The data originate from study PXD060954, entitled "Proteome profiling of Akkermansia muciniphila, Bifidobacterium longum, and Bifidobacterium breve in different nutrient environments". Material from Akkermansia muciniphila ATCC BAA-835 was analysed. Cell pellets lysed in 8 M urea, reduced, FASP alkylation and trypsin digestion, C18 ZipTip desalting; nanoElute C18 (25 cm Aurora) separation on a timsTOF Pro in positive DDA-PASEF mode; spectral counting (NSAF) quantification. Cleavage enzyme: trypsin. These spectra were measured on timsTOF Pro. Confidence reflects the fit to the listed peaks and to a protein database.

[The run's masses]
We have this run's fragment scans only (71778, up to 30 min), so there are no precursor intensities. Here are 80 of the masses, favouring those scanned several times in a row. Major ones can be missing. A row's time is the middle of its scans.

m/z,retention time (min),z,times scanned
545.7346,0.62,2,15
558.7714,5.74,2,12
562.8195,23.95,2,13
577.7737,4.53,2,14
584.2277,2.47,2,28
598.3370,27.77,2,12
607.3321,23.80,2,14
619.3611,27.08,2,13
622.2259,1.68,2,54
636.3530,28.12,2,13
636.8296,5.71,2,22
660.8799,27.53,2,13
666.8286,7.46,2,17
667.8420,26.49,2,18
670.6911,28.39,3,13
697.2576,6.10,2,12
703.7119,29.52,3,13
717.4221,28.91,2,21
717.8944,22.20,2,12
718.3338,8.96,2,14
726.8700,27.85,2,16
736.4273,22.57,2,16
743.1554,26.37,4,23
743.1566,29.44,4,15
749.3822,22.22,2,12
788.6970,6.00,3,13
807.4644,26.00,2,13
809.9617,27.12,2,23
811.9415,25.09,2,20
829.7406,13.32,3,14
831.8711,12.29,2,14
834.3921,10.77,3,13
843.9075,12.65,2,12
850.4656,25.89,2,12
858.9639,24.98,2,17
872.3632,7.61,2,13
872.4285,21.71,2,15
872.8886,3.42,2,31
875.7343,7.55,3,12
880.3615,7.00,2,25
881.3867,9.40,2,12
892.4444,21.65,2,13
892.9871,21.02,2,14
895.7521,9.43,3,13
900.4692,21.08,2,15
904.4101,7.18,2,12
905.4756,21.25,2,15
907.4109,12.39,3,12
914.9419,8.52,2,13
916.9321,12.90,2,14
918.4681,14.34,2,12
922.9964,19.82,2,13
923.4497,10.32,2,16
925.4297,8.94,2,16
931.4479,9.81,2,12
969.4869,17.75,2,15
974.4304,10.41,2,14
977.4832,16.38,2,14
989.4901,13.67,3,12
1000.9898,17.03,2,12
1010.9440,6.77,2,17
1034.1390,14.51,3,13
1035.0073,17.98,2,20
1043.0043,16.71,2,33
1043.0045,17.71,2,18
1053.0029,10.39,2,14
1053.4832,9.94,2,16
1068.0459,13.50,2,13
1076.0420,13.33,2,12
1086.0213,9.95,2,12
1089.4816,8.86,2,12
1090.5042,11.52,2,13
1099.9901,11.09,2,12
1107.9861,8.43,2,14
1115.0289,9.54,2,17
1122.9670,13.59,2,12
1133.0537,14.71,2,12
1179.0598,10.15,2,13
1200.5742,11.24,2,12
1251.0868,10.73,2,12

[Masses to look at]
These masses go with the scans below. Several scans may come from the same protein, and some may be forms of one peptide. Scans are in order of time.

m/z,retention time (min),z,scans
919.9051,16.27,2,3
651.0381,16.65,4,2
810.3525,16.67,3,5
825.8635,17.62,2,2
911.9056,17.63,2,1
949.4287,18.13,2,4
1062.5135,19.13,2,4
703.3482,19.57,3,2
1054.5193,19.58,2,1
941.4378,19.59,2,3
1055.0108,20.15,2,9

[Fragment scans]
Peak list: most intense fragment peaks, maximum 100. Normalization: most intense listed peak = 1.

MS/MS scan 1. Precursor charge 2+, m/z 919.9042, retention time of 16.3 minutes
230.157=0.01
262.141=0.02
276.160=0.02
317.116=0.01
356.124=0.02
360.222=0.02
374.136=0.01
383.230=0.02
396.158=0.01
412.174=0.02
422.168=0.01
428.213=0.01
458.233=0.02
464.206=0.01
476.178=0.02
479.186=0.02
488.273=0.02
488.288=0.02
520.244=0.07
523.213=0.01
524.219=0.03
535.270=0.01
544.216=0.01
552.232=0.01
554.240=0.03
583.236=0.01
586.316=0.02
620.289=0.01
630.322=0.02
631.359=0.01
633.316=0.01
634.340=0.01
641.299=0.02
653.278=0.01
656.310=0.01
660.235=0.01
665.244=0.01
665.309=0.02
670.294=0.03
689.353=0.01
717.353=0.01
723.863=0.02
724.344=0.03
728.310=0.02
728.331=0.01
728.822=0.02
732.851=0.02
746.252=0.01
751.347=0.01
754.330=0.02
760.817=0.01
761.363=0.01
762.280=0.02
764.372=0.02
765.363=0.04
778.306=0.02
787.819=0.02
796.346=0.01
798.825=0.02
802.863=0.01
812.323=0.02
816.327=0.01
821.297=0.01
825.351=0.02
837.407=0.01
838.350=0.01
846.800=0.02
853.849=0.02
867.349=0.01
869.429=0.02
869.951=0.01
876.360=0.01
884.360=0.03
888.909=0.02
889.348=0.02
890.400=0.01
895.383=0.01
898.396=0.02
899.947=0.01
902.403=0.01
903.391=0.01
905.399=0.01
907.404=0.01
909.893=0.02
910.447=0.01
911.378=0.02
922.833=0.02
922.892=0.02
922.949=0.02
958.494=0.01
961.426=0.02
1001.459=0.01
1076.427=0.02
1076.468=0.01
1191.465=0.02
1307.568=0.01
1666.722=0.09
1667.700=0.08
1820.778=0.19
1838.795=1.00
Peak assignments: 276.160 [y2]; 520.244 [y4]; 764.372 [y6]; 825.351 [y13-NH3++]; 838.350 [b14-NH3++]; 911.378 [parent-NH3++]; 1307.568 [y10]; 1666.722 [y13]; 1838.795 [parent]
Candidate: ATPDFHYQDPFPM(ox)EK
Match confidence: 90%
Competing matches: none found
Likely also present: YMTWATQNDQLQNVK, charge 2, m/z 920.44; its peaks: 360.222 [y3]; 396.158 [b3]; 653.278 [b5]; 958.494 [y8]

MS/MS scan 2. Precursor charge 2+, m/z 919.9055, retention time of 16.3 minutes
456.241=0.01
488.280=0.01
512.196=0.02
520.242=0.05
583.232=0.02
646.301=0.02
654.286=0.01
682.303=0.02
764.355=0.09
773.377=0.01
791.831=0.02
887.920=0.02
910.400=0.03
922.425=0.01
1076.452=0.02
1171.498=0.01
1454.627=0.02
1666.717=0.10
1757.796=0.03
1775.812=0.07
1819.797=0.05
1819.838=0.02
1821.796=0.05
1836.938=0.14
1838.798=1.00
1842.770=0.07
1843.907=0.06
Same precursor as scan 1 and at about the same time. The peaks in common include that scan's y4, y6 and y13.
Peak assignments: 456.241 [y4-CH4SO]; 520.242 [y4]; 654.286 [y10++]; 764.355 [y6]; 1454.627 [y11]; 1666.717 [y13]; 1838.798 [parent]
Candidate: ATPDFHYQDPFPM(ox)EK
Match confidence: 90%
Competing matches: none found

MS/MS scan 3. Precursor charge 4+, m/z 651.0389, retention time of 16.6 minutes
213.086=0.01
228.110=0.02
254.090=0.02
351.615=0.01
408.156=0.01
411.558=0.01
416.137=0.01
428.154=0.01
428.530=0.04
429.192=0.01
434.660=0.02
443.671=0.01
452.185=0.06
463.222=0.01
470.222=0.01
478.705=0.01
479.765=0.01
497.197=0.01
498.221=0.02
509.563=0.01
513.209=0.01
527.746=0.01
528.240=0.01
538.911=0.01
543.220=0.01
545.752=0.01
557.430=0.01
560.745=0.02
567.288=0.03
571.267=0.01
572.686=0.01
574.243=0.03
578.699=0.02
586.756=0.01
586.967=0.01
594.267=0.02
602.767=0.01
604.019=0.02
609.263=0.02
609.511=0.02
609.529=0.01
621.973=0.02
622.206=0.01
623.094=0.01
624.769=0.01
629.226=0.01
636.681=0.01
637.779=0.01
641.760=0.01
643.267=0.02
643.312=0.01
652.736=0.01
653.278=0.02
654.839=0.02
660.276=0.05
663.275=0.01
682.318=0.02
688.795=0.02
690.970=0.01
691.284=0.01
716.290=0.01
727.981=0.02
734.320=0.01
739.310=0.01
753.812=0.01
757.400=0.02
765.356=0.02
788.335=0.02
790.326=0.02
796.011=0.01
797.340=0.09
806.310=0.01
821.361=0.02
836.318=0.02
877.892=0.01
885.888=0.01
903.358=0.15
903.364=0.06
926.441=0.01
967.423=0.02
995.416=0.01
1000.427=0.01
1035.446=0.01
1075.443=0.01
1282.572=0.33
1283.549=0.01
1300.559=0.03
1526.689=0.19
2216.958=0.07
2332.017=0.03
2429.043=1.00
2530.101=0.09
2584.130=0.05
Relative to scan 2, this peptide measures about 762.33 Da heavier. Shifted by that mass, divided by the ion's charge: scan 2's y4 to 1282.572 (y10 here), y6 to 1526.689 (y12 here), y10++ to 1035.446 (y16++ here), y11 to 2216.958 (y17 here), y13 to 2429.043 (y19 here).
Peak assignments: 213.086 [int. PD]; 463.222 [y7++]; 509.563 [y12+++]; 527.746 [y8++]; 567.288 [y4]; 586.756 [b10++]; 660.276 [b11++]; 682.318 [y5]; 716.290 [int. PMEKDD]; 788.335 [int. PDFHYQ]; 797.340 [y6]; 821.361 [y13++]; 1035.446 [y16++]; 1075.443 [b9]; 1282.572 [y10]; 1526.689 [y12]; 2216.958 [y17]; 2332.017 [y18]; 2429.043 [y19]; 2530.101 [y20]
Candidate: ATPDFHYQDPFPMEKDDTQYR
Match confidence: 99%
Competing matches: none found

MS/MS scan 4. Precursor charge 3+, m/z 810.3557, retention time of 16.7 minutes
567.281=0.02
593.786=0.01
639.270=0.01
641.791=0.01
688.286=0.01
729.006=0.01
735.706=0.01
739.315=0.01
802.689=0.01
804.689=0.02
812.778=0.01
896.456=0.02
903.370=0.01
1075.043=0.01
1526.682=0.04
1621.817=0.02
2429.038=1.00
Against scan 3, this peptide measures about 172.08 Da lighter. The peaks in common include scan 3's y4 and y12. Moved by the same mass: that scan's b9 to 903.370 (b7 here).
Peak assignments: 567.281 [y4]; 641.791 [y10++]; 688.286 [b11++]; 804.689 [parent-NH3+++]; 903.370 [b7]; 1526.682 [y12]; 2429.038 [parent]
Candidate: PDFHYQDPFPMEKDDTQYR
Match confidence: 60%
Competing matches: none found

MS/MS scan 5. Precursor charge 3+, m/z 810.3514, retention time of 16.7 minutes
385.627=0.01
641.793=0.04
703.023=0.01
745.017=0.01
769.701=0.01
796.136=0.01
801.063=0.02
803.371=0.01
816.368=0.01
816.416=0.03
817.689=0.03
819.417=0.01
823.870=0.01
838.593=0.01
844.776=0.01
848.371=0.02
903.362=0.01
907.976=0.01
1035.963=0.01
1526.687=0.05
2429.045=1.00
Peak assignments: 641.793 [y10++]; 903.362 [b7]; 1526.687 [y12]; 2429.045 [parent]
Candidate: PDFHYQDPFPMEKDDTQYR
Match confidence: 60%
Competing matches: none found

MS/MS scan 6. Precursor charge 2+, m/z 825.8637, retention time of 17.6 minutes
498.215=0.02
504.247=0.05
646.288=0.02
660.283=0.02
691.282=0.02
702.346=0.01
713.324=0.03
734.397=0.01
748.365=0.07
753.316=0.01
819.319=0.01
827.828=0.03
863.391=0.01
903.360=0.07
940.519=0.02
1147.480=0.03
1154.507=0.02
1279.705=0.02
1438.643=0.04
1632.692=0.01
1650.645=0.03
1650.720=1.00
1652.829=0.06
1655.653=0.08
Peak assignments: 504.247 [y4]; 646.288 [y10++]; 660.283 [b5]; 748.365 [y6]; 863.391 [y7]; 903.360 [b7]; 1147.480 [b9]; 1154.507 [y9]; 1438.643 [y11]; 1650.720 [parent]
Candidate: PDFHYQDPFPMEK
Match confidence: 99%
Competing matches: none found

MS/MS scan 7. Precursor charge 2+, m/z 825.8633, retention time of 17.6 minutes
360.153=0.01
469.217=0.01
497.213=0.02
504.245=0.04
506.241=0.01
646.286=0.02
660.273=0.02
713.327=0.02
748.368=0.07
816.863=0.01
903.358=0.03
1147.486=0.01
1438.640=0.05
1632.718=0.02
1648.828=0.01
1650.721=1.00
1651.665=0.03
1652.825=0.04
Same precursor as scan 6 and at about the same time. Shared peaks include scan 6's b5, b7, b9, y4, y6, y10++ and y11.
Peak assignments: 360.153 [b3]; 469.217 [a4]; 497.213 [b4]; 504.245 [y4]; 646.286 [y10++]; 660.273 [b5]; 748.368 [y6]; 816.863 [parent-H2O++]; 903.358 [b7]; 1147.486 [b9]; 1438.640 [y11]; 1650.721 [parent]
Candidate: PDFHYQDPFPMEK
Match confidence: 99%
Competing matches: none found

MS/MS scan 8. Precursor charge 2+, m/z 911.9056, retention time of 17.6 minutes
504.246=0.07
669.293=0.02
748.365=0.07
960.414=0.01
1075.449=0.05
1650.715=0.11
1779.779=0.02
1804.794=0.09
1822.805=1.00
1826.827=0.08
Relative to scan 1, this peptide measures about 16.00 Da lighter. Moved by the same mass: that scan's y4 to 504.246, y6 to 748.365, y13 to 1650.715.
Peak assignments: 504.246 [y4]; 669.293 [b6]; 748.365 [y6]; 960.414 [b8]; 1075.449 [b9]; 1650.715 [y13]; 1822.805 [parent]
Candidate: ATPDFHYQDPFPMEK
Match confidence: 90%
Competing matches: none found

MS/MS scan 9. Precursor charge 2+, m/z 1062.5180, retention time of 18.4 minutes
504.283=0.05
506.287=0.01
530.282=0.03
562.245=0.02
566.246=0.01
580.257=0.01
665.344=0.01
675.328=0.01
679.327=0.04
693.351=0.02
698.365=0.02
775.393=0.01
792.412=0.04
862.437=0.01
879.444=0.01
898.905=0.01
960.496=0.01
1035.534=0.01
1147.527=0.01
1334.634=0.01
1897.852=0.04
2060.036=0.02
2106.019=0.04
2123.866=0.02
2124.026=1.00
Peak assignments: 504.283 [y4]; 530.282 [b5]; 675.328 [b6-H2O]; 693.351 [b6]; 698.365 [y6]; 792.412 [b7]; 879.444 [b8]; 898.905 [y16++]; 960.496 [b9-H2O]; 1035.534 [b10]; 1897.852 [y17]; 2124.026 [parent]
Candidate: LITSDYVSVGDFEGHPM(ox)LK
Match confidence: 99%
Competing matches: none found

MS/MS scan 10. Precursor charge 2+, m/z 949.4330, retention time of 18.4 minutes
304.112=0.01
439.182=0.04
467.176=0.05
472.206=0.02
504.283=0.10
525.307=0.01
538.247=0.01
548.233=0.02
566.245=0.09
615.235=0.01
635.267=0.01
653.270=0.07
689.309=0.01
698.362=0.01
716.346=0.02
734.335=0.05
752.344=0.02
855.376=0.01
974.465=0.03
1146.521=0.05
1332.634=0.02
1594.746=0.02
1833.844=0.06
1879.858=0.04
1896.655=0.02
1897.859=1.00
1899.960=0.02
Against scan 9, this peptide measures about 226.17 Da lighter. Shared peaks include scan 9's y4 and y6. Moved by the same mass: that scan's b5 to 304.112 (b3 here), b6 to 467.176 (b4 here), b7 to 566.245 (b5 here), b8 to 653.270 (b6 here).
Peak assignments: 304.112 [b3]; 439.182 [a4]; 467.176 [b4]; 504.283 [y4]; 538.247 [a5]; 548.233 [b5-H2O]; 566.245 [b5]; 635.267 [b6-H2O]; 653.270 [b6]; 698.362 [y6]; 716.346 [y13++]; 734.335 [b7-H2O]; 752.344 [b7]; 974.465 [y8]; 1146.521 [y10]; 1594.746 [y14]; 1897.859 [parent]
Candidate: TSDYVSVGDFEGHPM(ox)LK
Match confidence: 95%
Competing matches: TSDYVSVGDFEGHP(ox)MLK (5%)

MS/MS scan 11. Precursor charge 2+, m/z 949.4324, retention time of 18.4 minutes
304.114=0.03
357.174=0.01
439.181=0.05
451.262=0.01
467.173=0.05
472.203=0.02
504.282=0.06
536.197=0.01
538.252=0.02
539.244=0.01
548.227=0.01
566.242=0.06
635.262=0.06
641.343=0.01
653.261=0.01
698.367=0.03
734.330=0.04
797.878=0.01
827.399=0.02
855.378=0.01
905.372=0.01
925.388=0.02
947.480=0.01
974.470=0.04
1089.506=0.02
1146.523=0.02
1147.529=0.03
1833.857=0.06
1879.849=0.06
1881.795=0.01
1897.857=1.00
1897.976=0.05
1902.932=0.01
The same precursor as scan 10 and at about the same time. The peaks in common include scan 10's b3, b4, b5, b6, y4, y6, y8 and y10.
Peak assignments: 304.114 [b3]; 439.181 [a4]; 467.173 [b4]; 504.282 [y4]; 548.227 [b5-H2O]; 566.242 [b5]; 635.262 [b6-H2O]; 641.343 [y5]; 653.261 [b6]; 698.367 [y6]; 734.330 [b7-H2O]; 797.878 [y14++]; 827.399 [y7]; 855.378 [y15++]; 974.470 [y8]; 1089.506 [y9]; 1146.523 [y10]; 1897.857 [parent]
Candidate: TSDYVSVGDFEGHPM(ox)LK
Match confidence: 95%
Competing matches: none found

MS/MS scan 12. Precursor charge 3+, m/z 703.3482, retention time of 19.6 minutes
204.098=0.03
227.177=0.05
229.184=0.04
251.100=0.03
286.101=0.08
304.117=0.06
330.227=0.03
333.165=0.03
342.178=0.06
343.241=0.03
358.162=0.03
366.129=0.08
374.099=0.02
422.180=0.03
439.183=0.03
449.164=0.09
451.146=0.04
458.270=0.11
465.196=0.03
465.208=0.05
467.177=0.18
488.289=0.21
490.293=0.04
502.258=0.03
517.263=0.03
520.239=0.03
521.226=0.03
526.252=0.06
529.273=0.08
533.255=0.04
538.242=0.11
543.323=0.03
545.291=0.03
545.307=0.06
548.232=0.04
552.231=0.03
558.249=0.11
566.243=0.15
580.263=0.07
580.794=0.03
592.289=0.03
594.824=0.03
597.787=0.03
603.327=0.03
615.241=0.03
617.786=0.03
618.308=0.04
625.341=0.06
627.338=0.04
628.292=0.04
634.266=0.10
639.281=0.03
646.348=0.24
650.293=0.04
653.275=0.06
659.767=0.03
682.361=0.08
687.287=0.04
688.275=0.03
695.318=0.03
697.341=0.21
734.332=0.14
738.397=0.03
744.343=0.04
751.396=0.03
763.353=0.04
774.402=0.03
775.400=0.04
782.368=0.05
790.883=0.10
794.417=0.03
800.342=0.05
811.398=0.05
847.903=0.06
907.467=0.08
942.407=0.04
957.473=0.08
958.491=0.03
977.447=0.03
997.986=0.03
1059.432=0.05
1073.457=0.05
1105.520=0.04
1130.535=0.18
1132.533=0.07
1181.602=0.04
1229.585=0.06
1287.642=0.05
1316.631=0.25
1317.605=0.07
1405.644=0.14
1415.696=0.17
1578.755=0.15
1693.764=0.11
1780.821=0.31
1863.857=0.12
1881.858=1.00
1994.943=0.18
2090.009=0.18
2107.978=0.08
Against scan 9, the neutral mass is about 16.00 Da lighter. Moved by the same mass: scan 9's y4 to 488.289, y6 to 682.361, y17 to 1881.858.
Peak assignments: 227.177 [b2]; 366.129 [int. SDY]; 449.164 [int. GDFE]; 465.196 [int. SDYV]; 467.177 [int. TSDY]; 488.289 [y4]; 625.341 [y5]; 650.293 [y12-NH3++]; 682.361 [y6]; 697.341 [parent-H2O+++]; 774.402 [b7-H2O]; 811.398 [y7]; 958.491 [y8]; 997.986 [y18++]; 1130.535 [y10]; 1132.533 [b11-H2O]; 1229.585 [y11]; 1316.631 [y12]; 1415.696 [y13]; 1578.755 [y14]; 1693.764 [y15]; 1780.821 [y16]; 1863.857 [y17-H2O]; 1881.858 [y17]; 1994.943 [y18]
Candidate: LITSDYVSVGDFEGHPMLK
Match confidence: 99%
Competing matches: none found
Likely also present: ESNNIELIASENFTSPSVR, charge 3, m/z 703.01; its peaks: 458.270 [y4]; 545.307 [y5]; 558.249 [b5]; 646.348 [y6]

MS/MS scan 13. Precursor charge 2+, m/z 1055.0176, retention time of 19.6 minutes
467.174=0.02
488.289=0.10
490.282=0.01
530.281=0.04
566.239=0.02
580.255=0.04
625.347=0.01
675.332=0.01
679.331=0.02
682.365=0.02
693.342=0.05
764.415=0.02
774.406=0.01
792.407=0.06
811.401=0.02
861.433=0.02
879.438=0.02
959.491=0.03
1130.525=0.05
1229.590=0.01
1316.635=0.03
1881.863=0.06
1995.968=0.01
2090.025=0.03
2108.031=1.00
Peak assignments: 467.174 [int. TSDY]; 488.289 [y4]; 530.281 [b5]; 625.347 [y5]; 675.332 [b6-H2O]; 682.365 [y6]; 693.342 [b6]; 764.415 [a7]; 774.406 [b7-H2O]; 792.407 [b7]; 811.401 [y7]; 861.433 [b8-H2O]; 879.438 [b8]; 1130.525 [y10]; 1229.590 [y11]; 1316.635 [y12]; 1881.863 [y17]; 2108.031 [parent]
Candidate: LITSDYVSVGDFEGHPMLK at M+1
Match confidence: 99%
Competing matches: none found

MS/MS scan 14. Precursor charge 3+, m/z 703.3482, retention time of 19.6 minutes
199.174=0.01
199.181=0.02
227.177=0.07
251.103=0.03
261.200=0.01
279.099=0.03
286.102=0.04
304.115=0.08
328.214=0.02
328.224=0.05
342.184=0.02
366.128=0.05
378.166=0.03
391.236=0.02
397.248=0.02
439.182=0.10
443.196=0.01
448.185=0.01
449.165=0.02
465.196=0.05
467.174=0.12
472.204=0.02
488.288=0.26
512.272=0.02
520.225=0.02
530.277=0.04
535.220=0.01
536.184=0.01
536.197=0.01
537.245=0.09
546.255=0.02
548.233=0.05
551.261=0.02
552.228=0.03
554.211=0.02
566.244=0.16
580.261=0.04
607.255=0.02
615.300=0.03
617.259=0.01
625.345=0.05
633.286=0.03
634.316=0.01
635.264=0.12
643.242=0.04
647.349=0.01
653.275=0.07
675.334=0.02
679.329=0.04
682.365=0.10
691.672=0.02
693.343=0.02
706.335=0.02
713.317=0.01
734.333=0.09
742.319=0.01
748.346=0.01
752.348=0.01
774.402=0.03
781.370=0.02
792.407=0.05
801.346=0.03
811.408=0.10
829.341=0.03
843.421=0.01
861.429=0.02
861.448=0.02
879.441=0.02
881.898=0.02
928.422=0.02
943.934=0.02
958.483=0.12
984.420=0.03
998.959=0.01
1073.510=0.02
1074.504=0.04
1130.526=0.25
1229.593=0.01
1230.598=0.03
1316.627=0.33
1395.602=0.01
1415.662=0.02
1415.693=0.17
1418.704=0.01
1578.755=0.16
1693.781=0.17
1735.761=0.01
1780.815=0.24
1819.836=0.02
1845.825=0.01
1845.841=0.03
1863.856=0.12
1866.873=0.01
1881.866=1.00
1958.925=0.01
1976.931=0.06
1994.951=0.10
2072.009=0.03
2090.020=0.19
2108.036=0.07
Same precursor as scan 12 and at about the same time. Shared peaks include scan 12's y11, y12, y13, y14, y15, y16, y17 and y18.
Peak assignments: 199.181 [a2]; 227.177 [b2]; 251.103 [int. DY-CO]; 279.099 [int. DY]; 286.102 [int. TSD-H2O]; 304.115 [int. TSD]; 328.224 [b3]; 342.184 [int. PML]; 366.128 [int. SDY]; 378.166 [int. DYV]; 391.236 [y3]; 449.165 [int. GDFE]; 465.196 [int. SDYV]; 467.174 [int. TSDY]; 488.288 [y4]; 512.272 [b5-H2O]; 530.277 [b5]; 615.300 [y11++]; 625.345 [y5]; 675.334 [b6-H2O]; 682.365 [y6]; 693.343 [b6]; 774.402 [b7-H2O]; 781.370 [y14-NH3++]; 792.407 [b7]; 811.408 [y7]; 861.429 [b8-H2O]; 879.441 [b8]; 881.898 [y16-H2O++]; 958.483 [y8]; 1073.510 [y9]; 1130.526 [y10]; 1229.593 [y11]; 1316.627 [y12]; 1415.693 [y13]; 1578.755 [y14]; 1693.781 [y15]; 1780.815 [y16]; 1863.856 [y17-H2O]; 1881.866 [y17]; 1976.931 [y18-H2O]; 1994.951 [y18]; 2108.036 [parent]
Candidate: LITSDYVSVGDFEGHPMLK
Match confidence: 99%
Competing matches: none found

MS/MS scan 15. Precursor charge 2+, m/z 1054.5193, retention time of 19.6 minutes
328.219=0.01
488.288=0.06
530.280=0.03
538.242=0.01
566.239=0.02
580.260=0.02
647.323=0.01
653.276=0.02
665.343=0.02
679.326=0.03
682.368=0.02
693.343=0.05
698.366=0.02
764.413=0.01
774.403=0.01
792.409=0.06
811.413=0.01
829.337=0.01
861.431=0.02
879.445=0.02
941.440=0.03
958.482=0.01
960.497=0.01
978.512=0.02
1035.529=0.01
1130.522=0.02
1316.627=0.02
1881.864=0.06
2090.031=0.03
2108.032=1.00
Same neutral mass as scan 12, in a different charge state and at about the same time. Recurring here: scan 12's y4, y6, y7, y8, y10, y12 and y17.
Peak assignments: 328.219 [b3]; 488.288 [y4]; 530.280 [b5]; 665.343 [y6-NH3]; 682.368 [y6]; 693.343 [b6]; 764.413 [a7]; 774.403 [b7-H2O]; 792.409 [b7]; 811.413 [y7]; 861.431 [b8-H2O]; 879.445 [b8]; 941.440 [y17++]; 958.482 [y8]; 960.497 [b9-H2O]; 978.512 [b9]; 1035.529 [b10]; 1130.522 [y10]; 1316.627 [y12]; 1881.864 [y17]; 2108.032 [parent]
Candidate: LITSDYVSVGDFEGHPMLK
Match confidence: 99%
Competing matches: none found

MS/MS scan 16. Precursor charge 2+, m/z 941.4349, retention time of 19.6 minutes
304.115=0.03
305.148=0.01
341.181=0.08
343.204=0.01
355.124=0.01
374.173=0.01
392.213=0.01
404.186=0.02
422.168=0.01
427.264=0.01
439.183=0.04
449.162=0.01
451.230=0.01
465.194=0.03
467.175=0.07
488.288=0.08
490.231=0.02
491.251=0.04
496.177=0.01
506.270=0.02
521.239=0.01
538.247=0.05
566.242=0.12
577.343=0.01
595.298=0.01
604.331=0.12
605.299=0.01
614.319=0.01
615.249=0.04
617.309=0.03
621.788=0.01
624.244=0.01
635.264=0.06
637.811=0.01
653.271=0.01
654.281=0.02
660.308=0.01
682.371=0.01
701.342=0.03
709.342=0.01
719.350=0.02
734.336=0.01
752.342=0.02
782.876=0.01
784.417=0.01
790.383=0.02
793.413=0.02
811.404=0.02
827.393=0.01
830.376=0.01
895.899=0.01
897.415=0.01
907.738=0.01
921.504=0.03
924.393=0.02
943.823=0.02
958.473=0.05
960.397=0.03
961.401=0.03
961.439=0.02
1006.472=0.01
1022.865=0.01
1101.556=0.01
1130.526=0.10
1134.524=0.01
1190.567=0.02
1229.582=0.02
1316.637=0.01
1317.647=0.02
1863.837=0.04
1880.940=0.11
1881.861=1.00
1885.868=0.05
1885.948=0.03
Relative to scan 11, this peptide measures about 16.00 Da lighter. Recurring here: scan 11's b3, b4, b5 and b6. Shifted by that mass: scan 11's y4 to 488.288, y6 to 682.371, y7 to 811.404, y8 to 958.473, y10 to 1130.526.
Peak assignments: 304.115 [b3]; 439.183 [a4]; 449.162 [b4-H2O]; 465.194 [int. SDYV]; 467.175 [b4]; 488.288 [y4]; 538.247 [a5]; 566.242 [b5]; 635.264 [b6-H2O]; 653.271 [b6]; 682.371 [y6]; 734.336 [b7-H2O]; 752.342 [b7]; 793.413 [y7-H2O]; 811.404 [y7]; 924.393 [b9]; 958.473 [y8]; 1130.526 [y10]; 1229.582 [y11]; 1316.637 [y12]; 1881.861 [parent]
Candidate: TSDYVSVGDFEGHPMLK
Match confidence: 99%
Competing matches: none found

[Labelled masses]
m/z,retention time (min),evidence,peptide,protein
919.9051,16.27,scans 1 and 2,ATPDFHYQDPFPM(ox)EK,Fumarate hydratase class I (B2UPS4)
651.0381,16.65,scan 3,ATPDFHYQDPFPMEKDDTQYR,Fumarate hydratase class I (B2UPS4)
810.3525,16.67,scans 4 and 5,PDFHYQDPFPMEKDDTQYR (uncertain),"Fumarate hydratase class I (B2UPS4), if the peptide is right"
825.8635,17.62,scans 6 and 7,PDFHYQDPFPMEK,Fumarate hydratase class I (B2UPS4)
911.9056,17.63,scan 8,ATPDFHYQDPFPMEK,Fumarate hydratase class I (B2UPS4)
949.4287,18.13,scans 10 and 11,TSDYVSVGDFEGHPM(ox)LK,Fumarate hydratase class I (B2UPS4)
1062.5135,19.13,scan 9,LITSDYVSVGDFEGHPM(ox)LK,Fumarate hydratase class I (B2UPS4)
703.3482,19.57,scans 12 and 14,LITSDYVSVGDFEGHPMLK,Fumarate hydratase class I (B2UPS4)
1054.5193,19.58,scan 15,LITSDYVSVGDFEGHPMLK,Fumarate hydratase class I (B2UPS4)
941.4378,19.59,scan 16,TSDYVSVGDFEGHPMLK,Fumarate hydratase class I (B2UPS4)
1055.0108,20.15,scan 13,LITSDYVSVGDFEGHPMLK at M+1,Fumarate hydratase class I (B2UPS4)

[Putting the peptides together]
- Scans 1, 2, 3, 6, 7, 8, 9, 10, 11, 12, 13, 14, 15 and 16: 5 peptides of Fumarate hydratase class I (Amuc_2144, B2UPS4). These scans cover residues 2-41 of its 548 residues. Scans 4 and 5 may belong here too.